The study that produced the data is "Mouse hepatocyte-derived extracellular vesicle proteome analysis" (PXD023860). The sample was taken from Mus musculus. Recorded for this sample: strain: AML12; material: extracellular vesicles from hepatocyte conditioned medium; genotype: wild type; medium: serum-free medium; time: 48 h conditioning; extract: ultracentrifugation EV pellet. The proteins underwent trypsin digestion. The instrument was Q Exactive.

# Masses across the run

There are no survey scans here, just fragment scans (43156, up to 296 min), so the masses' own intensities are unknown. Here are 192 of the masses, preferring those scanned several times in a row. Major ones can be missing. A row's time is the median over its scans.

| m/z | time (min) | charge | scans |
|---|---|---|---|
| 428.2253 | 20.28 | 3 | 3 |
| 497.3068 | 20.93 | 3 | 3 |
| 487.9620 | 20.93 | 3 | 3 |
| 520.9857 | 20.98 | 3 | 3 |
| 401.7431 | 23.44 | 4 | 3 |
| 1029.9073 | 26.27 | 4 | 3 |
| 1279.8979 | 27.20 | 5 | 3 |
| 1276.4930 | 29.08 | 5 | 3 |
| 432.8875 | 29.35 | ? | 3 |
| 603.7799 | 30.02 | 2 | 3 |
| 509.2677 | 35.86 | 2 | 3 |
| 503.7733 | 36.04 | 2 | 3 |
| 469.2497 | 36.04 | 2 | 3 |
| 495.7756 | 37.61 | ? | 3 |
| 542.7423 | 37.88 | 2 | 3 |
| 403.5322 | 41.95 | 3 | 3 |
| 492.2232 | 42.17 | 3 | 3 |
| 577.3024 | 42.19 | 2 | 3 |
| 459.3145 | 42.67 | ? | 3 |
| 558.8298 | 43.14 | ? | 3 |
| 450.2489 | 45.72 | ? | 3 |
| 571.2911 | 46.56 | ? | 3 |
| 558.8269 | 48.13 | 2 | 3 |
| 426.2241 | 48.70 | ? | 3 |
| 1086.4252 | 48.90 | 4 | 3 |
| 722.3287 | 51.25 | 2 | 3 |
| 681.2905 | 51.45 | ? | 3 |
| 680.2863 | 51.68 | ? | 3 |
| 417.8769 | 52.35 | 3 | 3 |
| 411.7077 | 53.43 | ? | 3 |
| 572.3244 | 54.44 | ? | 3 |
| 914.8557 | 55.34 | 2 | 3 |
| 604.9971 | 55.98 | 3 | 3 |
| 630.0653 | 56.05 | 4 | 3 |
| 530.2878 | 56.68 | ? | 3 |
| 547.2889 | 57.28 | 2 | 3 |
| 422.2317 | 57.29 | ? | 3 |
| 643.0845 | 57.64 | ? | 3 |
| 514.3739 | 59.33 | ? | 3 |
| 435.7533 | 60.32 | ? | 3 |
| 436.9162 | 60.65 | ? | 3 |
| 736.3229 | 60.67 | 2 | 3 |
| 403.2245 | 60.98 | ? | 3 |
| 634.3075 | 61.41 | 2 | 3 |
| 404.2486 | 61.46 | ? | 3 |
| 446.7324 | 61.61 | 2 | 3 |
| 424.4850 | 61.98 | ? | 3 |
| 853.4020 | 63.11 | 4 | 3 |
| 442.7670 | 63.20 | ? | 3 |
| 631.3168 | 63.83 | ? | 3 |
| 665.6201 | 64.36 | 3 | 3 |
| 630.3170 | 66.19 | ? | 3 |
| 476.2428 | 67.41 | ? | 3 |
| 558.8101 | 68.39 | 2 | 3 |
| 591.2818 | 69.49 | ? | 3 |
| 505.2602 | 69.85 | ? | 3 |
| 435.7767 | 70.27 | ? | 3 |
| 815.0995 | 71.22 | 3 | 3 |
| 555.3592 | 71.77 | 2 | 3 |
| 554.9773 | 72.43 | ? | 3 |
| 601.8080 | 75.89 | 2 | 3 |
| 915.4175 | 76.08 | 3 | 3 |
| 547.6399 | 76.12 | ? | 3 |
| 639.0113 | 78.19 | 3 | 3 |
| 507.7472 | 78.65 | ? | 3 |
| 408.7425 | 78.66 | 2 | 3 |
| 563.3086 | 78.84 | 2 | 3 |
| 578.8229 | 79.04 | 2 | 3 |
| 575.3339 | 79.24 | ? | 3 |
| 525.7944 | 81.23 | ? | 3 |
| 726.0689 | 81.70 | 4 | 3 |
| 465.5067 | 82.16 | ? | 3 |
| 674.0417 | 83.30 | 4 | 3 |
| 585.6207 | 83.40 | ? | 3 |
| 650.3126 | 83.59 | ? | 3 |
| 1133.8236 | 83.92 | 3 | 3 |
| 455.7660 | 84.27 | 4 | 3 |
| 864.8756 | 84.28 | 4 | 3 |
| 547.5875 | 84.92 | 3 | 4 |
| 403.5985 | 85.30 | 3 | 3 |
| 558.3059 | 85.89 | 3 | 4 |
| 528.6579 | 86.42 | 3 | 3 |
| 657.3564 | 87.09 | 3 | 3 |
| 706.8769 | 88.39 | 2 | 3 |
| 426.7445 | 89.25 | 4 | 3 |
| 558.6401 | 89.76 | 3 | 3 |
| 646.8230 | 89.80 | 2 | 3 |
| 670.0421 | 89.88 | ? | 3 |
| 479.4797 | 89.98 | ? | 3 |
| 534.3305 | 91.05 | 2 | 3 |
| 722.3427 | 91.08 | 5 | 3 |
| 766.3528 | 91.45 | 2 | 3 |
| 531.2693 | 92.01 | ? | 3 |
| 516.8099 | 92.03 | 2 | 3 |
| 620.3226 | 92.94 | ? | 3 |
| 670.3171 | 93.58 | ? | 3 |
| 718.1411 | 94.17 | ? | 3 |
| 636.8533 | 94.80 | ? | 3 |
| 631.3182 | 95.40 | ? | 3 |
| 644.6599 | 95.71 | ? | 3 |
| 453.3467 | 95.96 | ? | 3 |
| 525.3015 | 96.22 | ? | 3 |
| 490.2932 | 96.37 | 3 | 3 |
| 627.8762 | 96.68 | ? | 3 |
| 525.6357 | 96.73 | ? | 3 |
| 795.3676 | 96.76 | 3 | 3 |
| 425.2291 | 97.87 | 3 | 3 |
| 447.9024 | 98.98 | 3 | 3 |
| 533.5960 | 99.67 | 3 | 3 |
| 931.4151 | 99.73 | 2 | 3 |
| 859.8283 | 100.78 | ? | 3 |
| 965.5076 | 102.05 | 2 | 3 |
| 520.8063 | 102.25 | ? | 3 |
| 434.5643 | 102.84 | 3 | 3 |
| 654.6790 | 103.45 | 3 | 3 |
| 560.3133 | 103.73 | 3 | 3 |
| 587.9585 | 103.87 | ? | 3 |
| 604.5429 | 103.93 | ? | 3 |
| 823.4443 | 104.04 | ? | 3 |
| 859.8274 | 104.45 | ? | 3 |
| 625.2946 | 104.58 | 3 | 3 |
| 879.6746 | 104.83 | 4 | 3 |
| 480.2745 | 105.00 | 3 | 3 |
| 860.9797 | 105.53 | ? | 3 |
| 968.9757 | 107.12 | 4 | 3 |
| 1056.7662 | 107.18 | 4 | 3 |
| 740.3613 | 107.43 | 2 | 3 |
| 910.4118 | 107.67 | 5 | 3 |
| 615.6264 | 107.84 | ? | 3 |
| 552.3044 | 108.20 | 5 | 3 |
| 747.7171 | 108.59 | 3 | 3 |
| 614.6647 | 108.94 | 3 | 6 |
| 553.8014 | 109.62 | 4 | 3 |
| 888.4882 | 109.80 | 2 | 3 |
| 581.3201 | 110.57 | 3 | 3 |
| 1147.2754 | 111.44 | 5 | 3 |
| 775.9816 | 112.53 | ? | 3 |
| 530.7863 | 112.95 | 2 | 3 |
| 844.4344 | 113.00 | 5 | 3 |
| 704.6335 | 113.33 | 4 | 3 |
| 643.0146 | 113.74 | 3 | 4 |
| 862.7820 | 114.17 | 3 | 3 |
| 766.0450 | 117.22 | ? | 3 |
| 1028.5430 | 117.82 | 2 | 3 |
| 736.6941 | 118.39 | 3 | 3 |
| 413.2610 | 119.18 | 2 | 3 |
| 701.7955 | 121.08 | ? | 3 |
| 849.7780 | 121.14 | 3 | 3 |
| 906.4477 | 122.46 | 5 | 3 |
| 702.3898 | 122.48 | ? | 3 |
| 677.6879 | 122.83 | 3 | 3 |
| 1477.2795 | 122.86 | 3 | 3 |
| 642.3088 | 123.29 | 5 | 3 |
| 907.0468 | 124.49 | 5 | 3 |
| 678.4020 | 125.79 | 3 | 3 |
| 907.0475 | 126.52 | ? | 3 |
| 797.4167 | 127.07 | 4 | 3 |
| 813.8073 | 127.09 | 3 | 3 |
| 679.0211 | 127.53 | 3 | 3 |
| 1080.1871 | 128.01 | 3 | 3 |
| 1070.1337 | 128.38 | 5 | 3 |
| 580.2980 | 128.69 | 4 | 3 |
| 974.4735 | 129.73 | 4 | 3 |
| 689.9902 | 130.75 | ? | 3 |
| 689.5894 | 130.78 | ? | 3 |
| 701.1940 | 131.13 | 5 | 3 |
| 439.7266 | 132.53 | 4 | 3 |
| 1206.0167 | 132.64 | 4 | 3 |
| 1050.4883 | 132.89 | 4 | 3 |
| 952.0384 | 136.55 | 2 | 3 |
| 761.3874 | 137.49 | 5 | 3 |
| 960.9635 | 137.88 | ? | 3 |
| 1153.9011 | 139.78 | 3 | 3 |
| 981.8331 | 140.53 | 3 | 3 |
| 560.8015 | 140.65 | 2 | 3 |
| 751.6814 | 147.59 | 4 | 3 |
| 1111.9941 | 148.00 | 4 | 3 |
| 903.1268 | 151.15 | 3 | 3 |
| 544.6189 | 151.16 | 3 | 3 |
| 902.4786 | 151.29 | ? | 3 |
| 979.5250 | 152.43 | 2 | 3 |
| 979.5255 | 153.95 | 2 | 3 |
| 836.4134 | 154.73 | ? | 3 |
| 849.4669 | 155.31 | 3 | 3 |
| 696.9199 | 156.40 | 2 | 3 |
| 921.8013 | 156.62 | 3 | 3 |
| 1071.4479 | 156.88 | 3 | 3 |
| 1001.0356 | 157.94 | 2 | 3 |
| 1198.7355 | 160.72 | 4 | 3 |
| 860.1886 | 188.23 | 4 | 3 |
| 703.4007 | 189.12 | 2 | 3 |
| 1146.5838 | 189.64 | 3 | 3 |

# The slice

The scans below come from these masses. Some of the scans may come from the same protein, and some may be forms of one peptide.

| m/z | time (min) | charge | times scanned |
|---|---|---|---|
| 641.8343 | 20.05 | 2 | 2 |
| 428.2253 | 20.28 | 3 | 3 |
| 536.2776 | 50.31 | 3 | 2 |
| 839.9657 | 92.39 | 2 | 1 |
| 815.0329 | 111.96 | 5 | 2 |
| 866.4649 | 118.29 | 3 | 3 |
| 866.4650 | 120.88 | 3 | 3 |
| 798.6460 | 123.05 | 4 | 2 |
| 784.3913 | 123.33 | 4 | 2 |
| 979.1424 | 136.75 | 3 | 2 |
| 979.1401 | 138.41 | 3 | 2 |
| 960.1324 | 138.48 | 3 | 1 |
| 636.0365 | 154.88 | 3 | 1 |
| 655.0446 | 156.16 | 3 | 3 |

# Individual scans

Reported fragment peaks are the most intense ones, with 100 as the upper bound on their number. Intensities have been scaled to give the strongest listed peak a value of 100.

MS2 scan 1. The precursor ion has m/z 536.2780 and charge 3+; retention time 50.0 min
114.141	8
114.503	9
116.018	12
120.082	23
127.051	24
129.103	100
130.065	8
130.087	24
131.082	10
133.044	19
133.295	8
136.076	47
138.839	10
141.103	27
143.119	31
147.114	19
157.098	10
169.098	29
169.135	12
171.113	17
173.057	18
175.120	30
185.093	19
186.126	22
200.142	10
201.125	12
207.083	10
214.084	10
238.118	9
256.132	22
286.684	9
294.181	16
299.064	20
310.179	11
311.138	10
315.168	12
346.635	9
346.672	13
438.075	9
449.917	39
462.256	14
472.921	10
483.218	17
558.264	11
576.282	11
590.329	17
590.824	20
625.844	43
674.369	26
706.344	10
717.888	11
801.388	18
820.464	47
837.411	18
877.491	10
Leading candidate: GDSPASSK[Carbamidomethyl]PVSINYK (confidence 0.70); or something else (confidence 0.30)
From: Fibronectin (Fn1, P11276), if the peptide is right
Assigned peaks:
147.11: y1
310.18: y2
820.46: y7
590.33: y10^2+
625.84: y11^2+
674.37: y12^2+
449.92: y12^3+
717.89: y13^2+
173.06: b2
129.10: y1-H2O
130.09: y1-NH3
238.12: SPA-H2O internal
256.13: SPA internal
315.17: SIN internal
136.08: imm(Y)

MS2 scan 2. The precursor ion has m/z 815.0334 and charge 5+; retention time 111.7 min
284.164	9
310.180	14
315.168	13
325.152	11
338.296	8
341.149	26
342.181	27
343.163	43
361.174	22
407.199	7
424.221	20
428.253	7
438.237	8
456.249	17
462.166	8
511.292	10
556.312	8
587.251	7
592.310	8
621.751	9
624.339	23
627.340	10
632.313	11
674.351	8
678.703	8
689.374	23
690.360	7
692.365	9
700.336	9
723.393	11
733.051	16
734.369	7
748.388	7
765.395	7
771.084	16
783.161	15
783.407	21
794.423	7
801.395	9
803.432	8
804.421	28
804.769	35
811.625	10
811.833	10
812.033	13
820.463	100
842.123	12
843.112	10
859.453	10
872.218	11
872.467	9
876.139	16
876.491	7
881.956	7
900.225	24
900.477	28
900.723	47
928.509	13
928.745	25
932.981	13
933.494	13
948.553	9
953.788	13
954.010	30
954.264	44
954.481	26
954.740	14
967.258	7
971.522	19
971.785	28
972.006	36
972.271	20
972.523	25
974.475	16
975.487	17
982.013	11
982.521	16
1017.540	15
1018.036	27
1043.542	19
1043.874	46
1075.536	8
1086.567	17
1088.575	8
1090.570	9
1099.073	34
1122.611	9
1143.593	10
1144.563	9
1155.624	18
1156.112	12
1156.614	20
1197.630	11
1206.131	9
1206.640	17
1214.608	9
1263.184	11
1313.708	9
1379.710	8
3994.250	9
Leading candidate: STATINNIKPGADYTITLYAVTGRGDSPASSKPVSINYK (confidence 0.90)
From: Fibronectin (Fn1, P11276)
Assigned peaks:
310.18: y2
424.22: y3
624.34: y5
723.39: y6
820.46: y7
948.55: y8
1122.61: y10
689.37: y13^2+
881.96: y17^2+
982.01: y19^2+
1017.54: y20^2+
678.70: y20^3+
1099.07: y21^2+
733.05: y21^3+
1155.62: y22^2+
1206.13: y23^2+
804.42: y23^3+
842.12: y24^3+
1043.54: y30^3+
361.17: b4
407.20: y3-NH3
803.43: y7-NH3
1090.57: y21-NH3^2+
1197.63: y23-NH3^2+
343.16: b4-H2O
456.25: b5-H2O
765.40: b15-H2O^2+
872.47: b17-H2O^2+
811.63: precursor-NH3^5+
284.16: PVS internal
315.17: SIN internal
341.15: PGAD internal
342.18: INN internal
511.29: PVSIN internal
674.35: PVSINY internal
811.83: precursor-NH3^5+ iso1
812.03: precursor-NH3^5+ iso2
982.52: y19^2+ iso1
1018.04: y20^2+ iso1
1043.87: y30^3+ iso1
1206.64: y23^2+ iso1

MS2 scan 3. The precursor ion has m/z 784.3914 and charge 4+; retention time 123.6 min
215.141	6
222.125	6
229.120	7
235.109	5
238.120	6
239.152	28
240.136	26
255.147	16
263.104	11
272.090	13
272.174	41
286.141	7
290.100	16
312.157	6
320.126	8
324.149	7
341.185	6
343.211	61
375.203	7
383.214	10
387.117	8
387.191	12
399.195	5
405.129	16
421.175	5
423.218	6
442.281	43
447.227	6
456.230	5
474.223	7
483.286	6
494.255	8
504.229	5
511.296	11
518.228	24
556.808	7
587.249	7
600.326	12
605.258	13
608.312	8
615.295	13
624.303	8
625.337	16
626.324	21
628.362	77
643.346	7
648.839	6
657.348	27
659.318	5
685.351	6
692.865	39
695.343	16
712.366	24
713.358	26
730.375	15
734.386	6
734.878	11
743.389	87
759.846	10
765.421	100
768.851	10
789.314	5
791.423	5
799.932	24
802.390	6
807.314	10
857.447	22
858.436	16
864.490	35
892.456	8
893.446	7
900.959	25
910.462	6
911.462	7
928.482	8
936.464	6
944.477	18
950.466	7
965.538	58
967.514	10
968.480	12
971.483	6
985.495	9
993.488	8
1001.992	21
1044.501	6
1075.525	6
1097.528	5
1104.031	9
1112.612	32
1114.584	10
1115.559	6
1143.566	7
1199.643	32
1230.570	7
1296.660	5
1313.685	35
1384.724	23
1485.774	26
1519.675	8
Leading candidate: QKTGLDSPTGFDSSDITANSFTVHWVAPR (confidence 0.99)
From: Fibronectin (Fn1, P11276)
Assigned peaks:
272.17: y2
343.21: y3
442.28: y4
628.36: y5
765.42: y6
383.21: y6^2+
864.49: y7
965.54: y8
1112.61: y9
556.81: y9^2+
1199.64: y10
600.33: y10^2+
1313.69: y11
657.35: y11^2+
1384.72: y12
692.87: y12^2+
1485.77: y13
743.39: y13^2+
799.93: y14^2+
857.45: y15^2+
900.96: y16^2+
944.48: y17^2+
1001.99: y18^2+
1075.53: y19^2+
1104.03: y20^2+
802.39: y22^3+
643.35: b6
730.38: b7
928.48: b9
985.50: b10
624.30: b12^2+
768.85: b15^2+
255.15: y2-NH3
1296.66: y11-NH3
648.84: y11-NH3^2+
734.39: y13-H2O^2+
734.88: y13-NH3^2+
791.42: y14-NH3^2+
892.46: y16-NH3^2+
239.15: b2-H2O
240.14: b2-NH3
341.19: b3-NH3
511.30: b5-NH3
625.34: b6-H2O
626.32: b6-NH3
712.37: b7-H2O
713.36: b7-NH3
910.46: b9-H2O
911.46: b9-NH3
456.23: b9-NH3^2+
968.48: b10-NH3
1230.57: b12-NH3
615.30: b12-H2O^2+
1519.68: b15-NH3
759.85: b15-H2O^2+
215.14: IT internal
229.12: LD internal
235.11: SF internal
263.10: FD internal
272.09: DSS-H2O internal
286.14: GLD internal
290.10: DSS internal
320.13: GFD internal
324.15: HW internal
387.19: TGLD internal
405.13: DSSD internal
421.18: TGFD internal
423.22: VHW internal
494.26: HWVA internal
518.23: PTGFD internal
605.26: PTGFDS internal

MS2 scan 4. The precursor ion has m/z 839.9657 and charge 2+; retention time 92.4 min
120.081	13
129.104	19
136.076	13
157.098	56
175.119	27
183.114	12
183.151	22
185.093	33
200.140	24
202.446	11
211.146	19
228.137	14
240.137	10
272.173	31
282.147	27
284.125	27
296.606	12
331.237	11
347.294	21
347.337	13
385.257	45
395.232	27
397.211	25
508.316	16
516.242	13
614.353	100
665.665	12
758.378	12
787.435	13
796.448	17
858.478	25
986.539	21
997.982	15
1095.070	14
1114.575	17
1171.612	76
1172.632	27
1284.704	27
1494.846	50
Leading candidate: SPPLIGQQATVSDIPR (confidence 0.99)
From: Fibronectin (Fn1, P11276)
Assigned peaks:
175.12: y1
272.17: y2
385.26: y3
787.44: y7
858.48: y8
986.54: y9
1114.58: y10
1171.61: y11
1284.70: y12
1494.85: y14
796.45: y15^2+
185.09: b2
282.15: b3
395.23: b4
508.32: b5
157.10: a2
183.15: PL-CO internal
211.15: PL internal

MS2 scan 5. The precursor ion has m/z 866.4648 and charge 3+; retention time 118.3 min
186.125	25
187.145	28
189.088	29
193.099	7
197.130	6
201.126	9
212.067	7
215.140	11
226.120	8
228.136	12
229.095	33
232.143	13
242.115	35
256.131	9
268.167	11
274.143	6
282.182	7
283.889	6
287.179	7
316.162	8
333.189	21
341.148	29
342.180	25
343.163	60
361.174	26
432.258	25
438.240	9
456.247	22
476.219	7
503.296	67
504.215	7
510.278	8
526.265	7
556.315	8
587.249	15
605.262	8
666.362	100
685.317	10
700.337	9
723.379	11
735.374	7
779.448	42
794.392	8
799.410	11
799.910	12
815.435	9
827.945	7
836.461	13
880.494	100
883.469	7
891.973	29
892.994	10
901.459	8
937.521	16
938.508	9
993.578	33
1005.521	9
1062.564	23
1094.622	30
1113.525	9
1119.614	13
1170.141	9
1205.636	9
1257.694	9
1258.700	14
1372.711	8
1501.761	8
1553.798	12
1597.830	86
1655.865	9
Leading candidate: STATINNIK[Carbamidomethyl]PGADYTITLYAVTGR (confidence 0.90)
From: Fibronectin (Fn1, P11276)
Assigned peaks:
232.14: y2
333.19: y3
432.26: y4
503.30: y5
666.36: y6
779.45: y7
880.49: y8
993.58: y9
1094.62: y10
1257.69: y11
1372.71: y12
1597.83: y15
799.41: y15^2+
891.97: y16^2+
1062.56: y19^2+
189.09: b2
361.17: b4
815.44: b8
316.16: y3-NH3
883.47: y16-NH3^2+
242.12: b3-H2O
343.16: b4-H2O
456.25: b5-H2O
685.32: b7-NH3
794.39: b15-NH3^2+
901.46: b17-NH3^2+
187.15: TI-CO internal
197.13: TI-H2O internal
201.13: VT internal
215.14: TI internal
226.12: PGA internal
228.14: IN internal
229.10: NN internal
256.13: TAT-H2O internal
274.14: TAT internal
341.15: PGAD internal
342.18: INN internal
504.22: PGADY internal
605.26: PGADYT internal
799.91: y15^2+ iso1
1258.70: y11 iso1

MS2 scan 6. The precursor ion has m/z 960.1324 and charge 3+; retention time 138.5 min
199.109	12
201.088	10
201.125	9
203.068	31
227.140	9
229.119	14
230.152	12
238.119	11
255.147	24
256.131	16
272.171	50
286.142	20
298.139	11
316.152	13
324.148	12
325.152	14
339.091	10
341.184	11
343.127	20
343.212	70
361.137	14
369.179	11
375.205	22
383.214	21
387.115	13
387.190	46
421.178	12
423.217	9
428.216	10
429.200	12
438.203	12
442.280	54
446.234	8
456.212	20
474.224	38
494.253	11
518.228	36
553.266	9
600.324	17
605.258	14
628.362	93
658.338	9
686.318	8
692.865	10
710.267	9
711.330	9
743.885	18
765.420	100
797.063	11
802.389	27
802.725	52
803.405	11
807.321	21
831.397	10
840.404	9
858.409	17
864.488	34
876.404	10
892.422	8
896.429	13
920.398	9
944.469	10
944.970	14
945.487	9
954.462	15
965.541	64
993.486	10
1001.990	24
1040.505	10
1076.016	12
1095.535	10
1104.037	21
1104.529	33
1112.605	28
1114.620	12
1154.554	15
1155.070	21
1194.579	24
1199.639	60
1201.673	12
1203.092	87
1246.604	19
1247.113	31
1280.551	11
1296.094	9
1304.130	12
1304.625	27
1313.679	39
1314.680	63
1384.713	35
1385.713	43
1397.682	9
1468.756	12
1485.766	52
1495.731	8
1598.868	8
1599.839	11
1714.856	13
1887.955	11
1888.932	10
Relative to scan 3, this peptide measures about 256.16 Da lighter. The peaks in common include that scan's y10^2+, y11, y12, y12^2+, y13, y17^2+, y18^2+ and y20^2+. Shifted by that mass: that scan's b6 to 387.19 (b4 here), b7 to 474.22 (b5 here).
Leading candidate: TGLDSPTGFDSSDITANSFTVHWVAPR (confidence 0.99)
From: Fibronectin (Fn1, P11276)
Assigned peaks:
272.17: y2
343.21: y3
442.28: y4
628.36: y5
765.42: y6
383.21: y6^2+
864.49: y7
965.54: y8
1112.61: y9
1199.64: y10
600.32: y10^2+
1313.68: y11
1384.71: y12
692.87: y12^2+
1485.77: y13
1598.87: y14
1887.96: y17
944.47: y17^2+
1001.99: y18^2+
1104.04: y20^2+
1154.55: y21^2+
1203.09: y22^2+
1246.60: y23^2+
1304.13: y24^2+
387.19: b4
474.22: b5
876.40: b9
1280.55: b13
255.15: y2-NH3
1468.76: y13-NH3
993.49: y18-NH3^2+
1095.54: y20-NH3^2+
1194.58: y22-NH3^2+
369.18: b4-H2O
456.21: b5-H2O
553.27: b6-H2O
711.33: b8-H2O
858.41: b9-H2O
954.46: precursor-NH3^3+
199.11: PT internal
201.13: TV internal
203.07: DS internal
229.12: LD internal
238.12: PTG-H2O internal
256.13: PTG internal
286.14: GLD internal
298.14: LDS-H2O internal
316.15: LDS internal
324.15: HW internal
421.18: TGFD internal
423.22: VHW internal
494.25: HWVA internal
518.23: PTGFD internal
605.26: PTGFDS internal
944.97: y17^2+ iso1
1247.11: y23^2+ iso1
1304.63: y24^2+ iso1
1385.71: y12 iso1

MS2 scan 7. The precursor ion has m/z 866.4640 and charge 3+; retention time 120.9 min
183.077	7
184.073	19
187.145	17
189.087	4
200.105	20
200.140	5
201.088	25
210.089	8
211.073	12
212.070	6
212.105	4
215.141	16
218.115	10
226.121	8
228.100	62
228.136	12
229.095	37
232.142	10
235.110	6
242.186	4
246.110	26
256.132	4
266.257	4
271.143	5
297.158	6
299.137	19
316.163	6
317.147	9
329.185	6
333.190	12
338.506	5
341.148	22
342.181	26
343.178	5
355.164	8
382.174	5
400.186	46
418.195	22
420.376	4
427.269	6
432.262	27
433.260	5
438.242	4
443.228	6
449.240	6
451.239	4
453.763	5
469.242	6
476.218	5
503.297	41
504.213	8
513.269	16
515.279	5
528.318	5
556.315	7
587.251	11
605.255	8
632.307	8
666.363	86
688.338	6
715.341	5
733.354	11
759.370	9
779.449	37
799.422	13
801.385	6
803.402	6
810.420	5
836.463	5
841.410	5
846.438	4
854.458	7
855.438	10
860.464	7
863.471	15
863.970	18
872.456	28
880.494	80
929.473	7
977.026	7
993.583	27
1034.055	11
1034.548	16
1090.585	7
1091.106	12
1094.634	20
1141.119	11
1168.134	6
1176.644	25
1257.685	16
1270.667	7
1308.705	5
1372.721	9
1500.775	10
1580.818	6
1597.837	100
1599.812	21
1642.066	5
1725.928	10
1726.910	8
The same precursor as scan 5, but 3 min later. A modification may sit on another residue here, which would move the fragments between the two sites. Recurring here: that scan's y7, y8, y9, y10, y11, y12, y15 and y15^2+.
Leading candidate: [Carbamidomethyl]-STATINNIKPGADYTITLYAVTGR (confidence 0.75); or something else (confidence 0.25)
From: Fibronectin (Fn1, P11276), if the peptide is right
Assigned peaks:
232.14: y2
333.19: y3
432.26: y4
503.30: y5
666.36: y6
779.45: y7
880.49: y8
993.58: y9
1094.63: y10
1257.69: y11
1372.72: y12
1500.78: y14
1597.84: y15
799.42: y15^2+
1725.93: y16
863.47: y16^2+
977.03: y18^2+
1034.06: y19^2+
1090.59: y20^2+
1141.12: y21^2+
1176.64: y22^2+
246.11: b2
317.15: b3
418.20: b4
759.37: b7
872.46: b8
316.16: y3-NH3
1580.82: y15-NH3
854.46: y16-H2O^2+
1168.13: y22-NH3^2+
228.10: b2-H2O
299.14: b3-H2O
400.19: b4-H2O
513.27: b5-H2O
855.44: b8-NH3
218.12: a2
860.46: precursor-H2O^3+
187.15: TI-CO internal
200.14: IN-CO internal
215.14: TI internal
226.12: PGA internal
228.14: IN internal
229.10: NN internal
235.11: YA internal
242.19: IK internal
329.19: TIN internal
341.15: PGAD internal
342.18: INN internal
443.23: TINN internal
449.24: TLYA internal
504.21: PGADY internal
863.97: y16^2+ iso1
1034.55: y19^2+ iso1

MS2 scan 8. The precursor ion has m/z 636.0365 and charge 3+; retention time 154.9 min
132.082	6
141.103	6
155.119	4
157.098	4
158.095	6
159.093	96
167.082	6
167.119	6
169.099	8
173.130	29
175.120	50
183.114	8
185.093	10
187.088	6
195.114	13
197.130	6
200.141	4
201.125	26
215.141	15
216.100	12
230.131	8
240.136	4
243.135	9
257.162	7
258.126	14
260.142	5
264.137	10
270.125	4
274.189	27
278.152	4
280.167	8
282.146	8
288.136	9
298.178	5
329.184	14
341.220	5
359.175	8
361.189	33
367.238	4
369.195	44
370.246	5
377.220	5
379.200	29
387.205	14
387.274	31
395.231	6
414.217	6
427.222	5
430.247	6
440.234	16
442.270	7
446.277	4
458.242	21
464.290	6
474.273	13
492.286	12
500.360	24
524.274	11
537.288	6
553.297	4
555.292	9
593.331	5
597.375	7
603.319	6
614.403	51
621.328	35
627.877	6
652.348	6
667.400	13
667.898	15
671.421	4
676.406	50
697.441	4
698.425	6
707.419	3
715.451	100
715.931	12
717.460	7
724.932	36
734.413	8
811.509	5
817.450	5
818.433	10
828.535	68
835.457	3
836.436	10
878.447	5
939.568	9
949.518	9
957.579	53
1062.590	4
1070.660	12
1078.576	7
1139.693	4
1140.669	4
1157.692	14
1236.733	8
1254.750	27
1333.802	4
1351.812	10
Leading candidate: VTWAPPPSIELTNLLVR (confidence 0.99)
From: Fibronectin (Fn1, P11276)
Assigned peaks:
175.12: y1
274.19: y2
387.27: y3
500.36: y4
614.40: y5
715.45: y6
828.54: y7
957.58: y8
1070.66: y9
1157.69: y10
1254.75: y11
627.88: y11^2+
1351.81: y12
676.41: y12^2+
724.93: y13^2+
201.13: b2
387.21: b3
458.24: b4
555.29: b5
652.35: b6
836.44: b8
949.52: b9
158.10: y1-NH3
257.16: y2-NH3
370.25: y3-NH3
597.38: y5-NH3
697.44: y6-H2O
698.43: y6-NH3
811.51: y7-NH3
939.57: y8-H2O
1139.69: y10-H2O
1140.67: y10-NH3
1236.73: y11-H2O
1333.80: y12-H2O
667.40: y12-H2O^2+
667.90: y12-NH3^2+
715.93: y13-H2O^2+
183.11: b2-H2O
369.20: b3-H2O
440.23: b4-H2O
537.29: b5-H2O
818.43: b8-H2O
173.13: a2
430.25: a4
141.10: AP-CO internal
157.10: PS-CO internal
167.08: PS-H2O internal
167.12: PP-CO internal
169.10: AP internal
185.09: PS internal
195.11: PP internal
197.13: LT-H2O internal
215.14: LT internal
216.10: TN internal
230.13: WA-CO internal
243.14: IE internal
258.13: WA internal
260.14: TW-CO internal
264.14: PPS-H2O internal
270.13: TW-H2O internal
280.17: PSI-H2O internal
282.15: PPS internal
288.14: TW internal
298.18: PSI internal
329.18: LTN internal
341.22: NLL internal
359.18: TWA internal
379.20: PPPS internal
395.23: PPSI internal
427.22: PSIE internal
442.27: LTNL internal
492.29: PPPSI internal
524.27: PPSIE internal
621.33: PPPSIE internal
159.09: imm(W)

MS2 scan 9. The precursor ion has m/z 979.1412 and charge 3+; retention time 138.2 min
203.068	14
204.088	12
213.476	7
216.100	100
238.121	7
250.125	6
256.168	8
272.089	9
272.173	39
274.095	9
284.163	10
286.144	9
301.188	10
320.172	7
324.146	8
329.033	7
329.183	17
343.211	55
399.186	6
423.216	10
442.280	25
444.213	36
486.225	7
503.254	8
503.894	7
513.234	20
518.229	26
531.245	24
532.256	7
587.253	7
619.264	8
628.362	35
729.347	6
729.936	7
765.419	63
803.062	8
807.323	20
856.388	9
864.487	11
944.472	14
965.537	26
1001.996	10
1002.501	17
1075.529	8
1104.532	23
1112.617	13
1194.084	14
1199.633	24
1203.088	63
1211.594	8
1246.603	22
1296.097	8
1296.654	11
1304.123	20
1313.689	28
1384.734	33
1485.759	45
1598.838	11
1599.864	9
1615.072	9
Compared with scan 6, the neutral mass is about 57.03 Da heavier. Recurring here: that scan's y12, y13, y14, y17^2+, y18^2+, y22^2+, y23^2+ and y24^2+. Shifted by that mass: that scan's b4 to 444.21, b5 to 531.25.
Leading candidate: [Carbamidomethyl]-TGLDSPTGFDSSDITANSFTVHWVAPR (confidence 0.75); or something else (confidence 0.25)
From: Fibronectin (Fn1, P11276), if the peptide is right
Assigned peaks:
272.17: y2
343.21: y3
442.28: y4
628.36: y5
765.42: y6
864.49: y7
965.54: y8
1112.62: y9
1199.63: y10
1313.69: y11
1384.73: y12
1485.76: y13
1598.84: y14
944.47: y17^2+
1002.00: y18^2+
1075.53: y19^2+
1203.09: y22^2+
1246.60: y23^2+
1304.12: y24^2+
216.10: b2
329.18: b3
444.21: b4
531.25: b5
729.35: b7
1296.65: y11-NH3
1194.08: y22-H2O^2+
513.23: b5-H2O
301.19: a3
203.07: DS internal
286.14: GLD internal
324.15: HW internal
423.22: VHW internal
518.23: PTGFD internal
1002.50: y18^2+ iso1

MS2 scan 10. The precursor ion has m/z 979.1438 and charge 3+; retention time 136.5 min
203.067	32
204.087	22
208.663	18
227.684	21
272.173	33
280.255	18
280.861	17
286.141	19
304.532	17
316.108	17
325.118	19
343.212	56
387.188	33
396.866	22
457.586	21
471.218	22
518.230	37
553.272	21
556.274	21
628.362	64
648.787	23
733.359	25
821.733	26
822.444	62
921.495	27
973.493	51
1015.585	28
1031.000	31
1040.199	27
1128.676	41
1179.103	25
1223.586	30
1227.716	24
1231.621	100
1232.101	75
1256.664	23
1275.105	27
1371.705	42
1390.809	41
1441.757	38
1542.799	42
Leading candidate: TGLDSPTGFDSSDITANSFTVH[Carbamidomethyl]WVAPR (confidence 0.40); or something else (confidence 0.60)
From: Fibronectin (Fn1, P11276), if the peptide is right
Assigned peaks:
272.17: y2
343.21: y3
628.36: y5
822.44: y6
921.50: y7
1256.66: y10
1441.76: y12
1542.80: y13
1231.62: y22^2+
1275.11: y23^2+
387.19: b4
553.27: b6-H2O
286.14: GLD internal
518.23: PTGFD internal

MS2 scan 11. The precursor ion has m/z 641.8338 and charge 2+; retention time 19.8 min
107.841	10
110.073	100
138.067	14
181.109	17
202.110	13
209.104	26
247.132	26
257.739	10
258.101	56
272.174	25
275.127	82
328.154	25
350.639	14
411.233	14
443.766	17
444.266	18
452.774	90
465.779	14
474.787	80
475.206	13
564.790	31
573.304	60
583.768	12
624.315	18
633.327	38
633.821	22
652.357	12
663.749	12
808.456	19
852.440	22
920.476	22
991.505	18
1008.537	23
Leading candidate: HHAEHSVGRPR (confidence 0.90)
From: Fibronectin (Fn1, P11276)
Assigned peaks:
272.17: y2
808.46: y7
1008.54: y9
573.30: y10^2+
275.13: b2
475.21: b4
920.48: y8-NH3
991.51: y9-NH3
564.79: y10-NH3^2+
328.15: b3-H2O
247.13: a2
633.33: precursor-NH3^2+
181.11: HA-CO internal
209.10: HA internal
110.07: imm(H)

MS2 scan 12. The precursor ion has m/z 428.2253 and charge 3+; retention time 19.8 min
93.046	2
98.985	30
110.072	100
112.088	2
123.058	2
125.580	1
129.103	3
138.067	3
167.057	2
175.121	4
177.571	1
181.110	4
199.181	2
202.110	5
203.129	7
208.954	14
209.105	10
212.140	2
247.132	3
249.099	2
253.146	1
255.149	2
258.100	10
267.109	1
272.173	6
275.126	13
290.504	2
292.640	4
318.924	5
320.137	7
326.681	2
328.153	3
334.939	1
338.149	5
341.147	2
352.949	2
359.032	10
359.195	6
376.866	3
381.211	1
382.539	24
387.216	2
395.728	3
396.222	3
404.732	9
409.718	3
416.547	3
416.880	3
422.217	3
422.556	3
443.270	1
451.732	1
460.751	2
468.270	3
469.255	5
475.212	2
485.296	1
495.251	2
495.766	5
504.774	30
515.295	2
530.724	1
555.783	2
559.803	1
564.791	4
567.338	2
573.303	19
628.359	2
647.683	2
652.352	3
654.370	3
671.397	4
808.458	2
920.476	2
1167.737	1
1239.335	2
The same neutral mass as scan 11, at another charge and at about the same time. The peaks in common include scan 11's b2, b4, y2, y7 and y10^2+.
Leading candidate: HHAEHSVGRPR (confidence 0.99)
From: Fibronectin (Fn1, P11276)
Assigned peaks:
175.12: y1
272.17: y2
485.30: y4
671.40: y6
808.46: y7
404.73: y7^2+
469.26: y8^2+
504.77: y9^2+
573.30: y10^2+
382.54: y10^3+
275.13: b2
138.07: b2^2+
475.21: b4
255.15: y2-NH3
468.27: y4-NH3
567.34: y5-NH3
654.37: y6-NH3
395.73: y7-H2O^2+
396.22: y7-NH3^2+
920.48: y8-NH3
495.77: y9-H2O^2+
564.79: y10-NH3^2+
328.15: b3-H2O
341.15: b6-H2O^2+
247.13: a2
422.22: precursor-H2O^3+
181.11: HA-CO internal
209.11: HA internal
249.10: EH-H2O internal
267.11: EH internal
320.14: HAE-H2O internal
338.15: HAE internal
110.07: imm(H)
112.09: imm(R-NH3)
422.56: precursor-H2O^3+ iso1

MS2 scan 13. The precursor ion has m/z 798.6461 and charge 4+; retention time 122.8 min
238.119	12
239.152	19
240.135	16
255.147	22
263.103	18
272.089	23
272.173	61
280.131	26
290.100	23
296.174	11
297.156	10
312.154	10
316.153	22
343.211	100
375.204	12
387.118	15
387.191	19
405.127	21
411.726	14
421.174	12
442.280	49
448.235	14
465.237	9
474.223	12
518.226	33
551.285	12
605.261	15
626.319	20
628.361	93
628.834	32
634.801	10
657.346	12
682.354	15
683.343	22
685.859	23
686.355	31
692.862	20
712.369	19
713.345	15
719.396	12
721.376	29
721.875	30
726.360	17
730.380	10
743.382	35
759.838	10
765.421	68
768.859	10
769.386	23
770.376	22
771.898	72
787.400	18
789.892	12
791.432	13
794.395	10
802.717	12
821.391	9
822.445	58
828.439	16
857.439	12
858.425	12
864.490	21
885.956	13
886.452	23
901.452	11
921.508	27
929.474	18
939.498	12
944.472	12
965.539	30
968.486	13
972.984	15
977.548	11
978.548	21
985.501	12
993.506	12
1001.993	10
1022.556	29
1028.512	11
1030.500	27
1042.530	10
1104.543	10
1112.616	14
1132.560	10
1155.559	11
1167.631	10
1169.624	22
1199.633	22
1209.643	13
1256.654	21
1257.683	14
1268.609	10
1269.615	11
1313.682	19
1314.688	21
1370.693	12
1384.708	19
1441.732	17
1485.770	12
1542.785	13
Compared with scan 3, this peptide measures about 57.02 Da heavier. The peaks in common include scan 3's b7, b10, b15^2+, y2, y3, y4 and y5. Moved by the same mass, divided by the ion's charge: that scan's y6 to 822.45, y6^2+ to 411.73, y7 to 921.51, y8 to 1022.56, y9 to 1169.62.
Leading candidate: QKTGLDSPTGFDSSDITANSFTVH[Carbamidomethyl]WVAPR (confidence 0.85); or something else (confidence 0.15)
From: Fibronectin (Fn1, P11276)
Assigned peaks:
272.17: y2
343.21: y3
442.28: y4
628.36: y5
822.45: y6
411.73: y6^2+
921.51: y7
1022.56: y8
1169.62: y9
1256.65: y10
628.83: y10^2+
1370.69: y11
685.86: y11^2+
1441.73: y12
721.38: y12^2+
1542.79: y13
771.90: y13^2+
828.44: y14^2+
885.96: y15^2+
929.47: y16^2+
972.98: y17^2+
1030.50: y18^2+
821.39: y22^3+
730.38: b7
985.50: b10
1132.56: b11
768.86: b15^2+
255.15: y2-NH3
239.15: b2-H2O
240.14: b2-NH3
626.32: b6-NH3
712.37: b7-H2O
713.35: b7-NH3
968.49: b10-NH3
759.84: b15-H2O^2+
794.40: precursor-NH3^4+
263.10: FD internal
272.09: DSS-H2O internal
290.10: DSS internal
316.15: LDS internal
387.19: TGLD internal
405.13: DSSD internal
421.17: TGFD internal
518.23: PTGFD internal
605.26: PTGFDS internal
686.36: y11^2+ iso1
721.88: y12^2+ iso1
886.45: y15^2+ iso1

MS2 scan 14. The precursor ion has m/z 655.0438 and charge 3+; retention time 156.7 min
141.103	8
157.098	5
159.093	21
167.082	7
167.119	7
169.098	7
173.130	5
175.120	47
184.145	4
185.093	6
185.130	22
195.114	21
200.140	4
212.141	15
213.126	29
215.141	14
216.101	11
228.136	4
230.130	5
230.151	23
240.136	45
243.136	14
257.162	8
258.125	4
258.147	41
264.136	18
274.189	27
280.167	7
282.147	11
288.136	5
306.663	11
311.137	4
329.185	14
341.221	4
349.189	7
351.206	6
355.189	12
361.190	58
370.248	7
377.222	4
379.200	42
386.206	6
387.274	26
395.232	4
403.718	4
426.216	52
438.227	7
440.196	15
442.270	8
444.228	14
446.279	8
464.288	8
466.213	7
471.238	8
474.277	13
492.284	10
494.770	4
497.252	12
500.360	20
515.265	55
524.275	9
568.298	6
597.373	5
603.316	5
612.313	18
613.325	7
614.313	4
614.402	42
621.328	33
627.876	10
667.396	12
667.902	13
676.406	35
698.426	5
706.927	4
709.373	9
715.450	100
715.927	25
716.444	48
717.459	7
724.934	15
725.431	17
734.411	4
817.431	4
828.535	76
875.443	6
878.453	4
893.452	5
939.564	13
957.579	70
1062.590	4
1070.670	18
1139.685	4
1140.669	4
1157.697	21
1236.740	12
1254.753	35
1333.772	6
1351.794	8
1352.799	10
Against scan 8, this peptide measures about 57.02 Da heavier. The peaks in common include that scan's y8, y9, y10, y11, y11^2+, y12, y12^2+ and y13^2+. Moved by the same mass: that scan's b2 to 258.15, b3 to 444.23, b4 to 515.27, b5 to 612.31, b6 to 709.37.
Leading candidate: [Carbamidomethyl]-VTWAPPPSIELTNLLVR (confidence 0.85); or something else (confidence 0.15)
From: Fibronectin (Fn1, P11276)
Assigned peaks:
175.12: y1
274.19: y2
387.27: y3
500.36: y4
614.40: y5
715.45: y6
828.54: y7
957.58: y8
1070.67: y9
1157.70: y10
1254.75: y11
627.88: y11^2+
1351.79: y12
676.41: y12^2+
724.93: y13^2+
157.10: b1
258.15: b2
444.23: b3
515.27: b4
612.31: b5
709.37: b6
893.45: b8
257.16: y2-NH3
370.25: y3-NH3
597.37: y5-NH3
698.43: y6-NH3
939.56: y8-H2O
1139.69: y10-H2O
1140.67: y10-NH3
1236.74: y11-H2O
667.40: y12-H2O^2+
715.93: y13-H2O^2+
240.14: b2-H2O
426.22: b3-H2O
497.25: b4-H2O
875.44: b8-H2O
230.15: a2
141.10: AP-CO internal
167.08: PS-H2O internal
167.12: PP-CO internal
169.10: AP internal
185.09: PS internal
195.11: PP internal
200.14: NL-CO internal
215.14: LT internal
216.10: TN internal
228.14: NL internal
230.13: WA-CO internal
243.14: IE internal
258.13: WA internal
264.14: PPS-H2O internal
282.15: PPS internal
288.14: TW internal
329.19: LTN internal
341.22: NLL internal
379.20: PPPS internal
395.23: PPSI internal
442.27: LTNL internal
492.28: PPPSI internal
524.28: PPSIE internal
621.33: PPPSIE internal
159.09: imm(W)
667.90: y12-H2O^2+ iso1
725.43: y13^2+ iso1
1352.80: y12 iso1

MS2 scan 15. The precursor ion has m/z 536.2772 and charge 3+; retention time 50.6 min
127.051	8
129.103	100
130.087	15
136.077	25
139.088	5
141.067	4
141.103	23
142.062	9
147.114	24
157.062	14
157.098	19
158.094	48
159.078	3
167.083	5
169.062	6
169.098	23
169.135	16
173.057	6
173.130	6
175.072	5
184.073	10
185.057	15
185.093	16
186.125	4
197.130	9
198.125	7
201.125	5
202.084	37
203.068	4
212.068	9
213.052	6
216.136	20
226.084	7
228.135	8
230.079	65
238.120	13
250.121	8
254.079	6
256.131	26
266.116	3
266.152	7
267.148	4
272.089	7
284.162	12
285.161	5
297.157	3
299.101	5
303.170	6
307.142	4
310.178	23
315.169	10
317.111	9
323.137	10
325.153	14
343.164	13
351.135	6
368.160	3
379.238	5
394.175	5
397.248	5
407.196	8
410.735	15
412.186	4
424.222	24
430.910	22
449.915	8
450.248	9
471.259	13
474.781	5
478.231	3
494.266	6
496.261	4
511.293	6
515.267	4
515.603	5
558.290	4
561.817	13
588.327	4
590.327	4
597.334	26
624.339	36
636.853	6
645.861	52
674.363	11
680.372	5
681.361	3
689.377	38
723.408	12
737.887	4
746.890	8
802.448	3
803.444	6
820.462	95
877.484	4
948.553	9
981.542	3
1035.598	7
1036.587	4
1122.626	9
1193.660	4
Relative to scan 2, the neutral mass is about 2464.32 Da lighter. Recurring here: scan 2's y2, y3, y5, y6, y7, y8, y10 and y13^2+.
Leading candidate: [Carbamidomethyl]-GDSPASSKPVSINYK (confidence 0.65); or GD[Carbamidomethyl]SPASSKPVSINYK (confidence 0.10); or something else (confidence 0.25)
The peaks do not settle the modification site.
From: Fibronectin (Fn1, P11276), if the peptide is right
Assigned peaks (top candidate):
147.11: y1
310.18: y2
424.22: y3
624.34: y5
723.41: y6
820.46: y7
410.74: y7^2+
948.55: y8
474.78: y8^2+
1035.60: y9
1122.63: y10
561.82: y10^2+
1193.66: y11
597.33: y11^2+
645.86: y12^2+
430.91: y12^3+
689.38: y13^2+
746.89: y14^2+
230.08: b2
317.11: b3
129.10: y1-H2O
130.09: y1-NH3
407.20: y3-NH3
802.45: y7-H2O
588.33: y11-H2O^2+
636.85: y12-H2O^2+
680.37: y13-H2O^2+
737.89: y14-H2O^2+
212.07: b2-H2O
299.10: b3-H2O
202.08: a2
141.07: AS-H2O internal
141.10: PA-CO internal
157.06: SS-H2O internal
157.10: SP-CO internal
159.08: AS internal
167.08: SP-H2O internal
169.10: PA internal
169.14: PV-CO internal
173.13: SI-CO internal
175.07: SS internal
185.06: DS-H2O internal
185.09: SP internal
197.13: PV internal
198.13: SK-H2O internal
201.13: SI internal
203.07: DS internal
216.14: SK internal
228.14: IN internal
238.12: SPA-H2O internal
256.13: SPA internal
266.15: PVS-H2O internal
284.16: PVS internal
297.16: SIN-H2O internal
303.17: SSK internal
315.17: SIN internal
343.16: SPAS internal
397.25: PVSI internal
471.26: PASSK internal
478.23: SINY internal
511.29: PVSIN internal
136.08: imm(Y)

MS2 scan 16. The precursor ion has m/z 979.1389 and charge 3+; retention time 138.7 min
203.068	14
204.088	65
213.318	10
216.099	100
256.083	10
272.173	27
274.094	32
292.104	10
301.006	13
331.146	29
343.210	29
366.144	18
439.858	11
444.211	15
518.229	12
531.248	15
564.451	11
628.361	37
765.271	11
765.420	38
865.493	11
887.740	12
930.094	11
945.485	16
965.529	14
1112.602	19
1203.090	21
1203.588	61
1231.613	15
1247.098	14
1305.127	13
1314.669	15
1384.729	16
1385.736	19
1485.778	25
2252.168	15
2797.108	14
Leading candidate: [Carbamidomethyl]-TGLDSPTGFDSSDITANSFTVHWVAPR (confidence 0.40); or something else (confidence 0.60)
From: Fibronectin (Fn1, P11276), if the peptide is right
Assigned peaks:
272.17: y2
343.21: y3
628.36: y5
765.42: y6
965.53: y8
1112.60: y9
1384.73: y12
1485.78: y13
1203.09: y22^2+
216.10: b2
444.21: b4
531.25: b5
203.07: DS internal
518.23: PTGFD internal
1385.74: y12 iso1

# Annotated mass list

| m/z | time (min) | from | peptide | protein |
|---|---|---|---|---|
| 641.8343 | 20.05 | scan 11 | HHAEHSVGRPR | Fn1 |
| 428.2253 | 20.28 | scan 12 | HHAEHSVGRPR | Fn1 |
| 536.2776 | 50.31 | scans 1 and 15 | GDSPASSK[Carbamidomethyl]PVSINYK (uncertain) | Fn1, if the peptide is right |
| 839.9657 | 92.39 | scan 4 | SPPLIGQQATVSDIPR | Fn1 |
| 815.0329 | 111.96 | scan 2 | STATINNIKPGADYTITLYAVTGRGDSPASSKPVSINYK | Fn1 |
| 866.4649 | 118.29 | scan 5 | STATINNIK[Carbamidomethyl]PGADYTITLYAVTGR | Fn1 |
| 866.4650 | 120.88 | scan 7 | [Carbamidomethyl]-STATINNIKPGADYTITLYAVTGR (uncertain) | Fn1, if the peptide is right |
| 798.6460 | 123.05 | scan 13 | QKTGLDSPTGFDSSDITANSFTVH[Carbamidomethyl]WVAPR | Fn1 |
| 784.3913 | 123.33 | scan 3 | QKTGLDSPTGFDSSDITANSFTVHWVAPR | Fn1 |
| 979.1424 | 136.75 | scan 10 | TGLDSPTGFDSSDITANSFTVH[Carbamidomethyl]WVAPR (only a guess) | Fn1, if the peptide is right |
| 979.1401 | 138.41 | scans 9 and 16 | [Carbamidomethyl]-TGLDSPTGFDSSDITANSFTVHWVAPR (uncertain) | Fn1, if the peptide is right |
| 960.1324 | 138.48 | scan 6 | TGLDSPTGFDSSDITANSFTVHWVAPR | Fn1 |
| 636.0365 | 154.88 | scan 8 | VTWAPPPSIELTNLLVR | Fn1 |
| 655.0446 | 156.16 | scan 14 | [Carbamidomethyl]-VTWAPPPSIELTNLLVR | Fn1 |

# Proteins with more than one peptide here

- Scans 2, 3, 4, 5, 6, 8, 11, 12, 13 and 14: 7 peptides of Fibronectin (Fn1, P11276). These scans cover residues 1375-1391, 1444-1472, 1482-1492, 1527-1542 and 1591-1629 of its 2477 residues. Scans 1, 7, 9, 10, 15 and 16 may belong here too.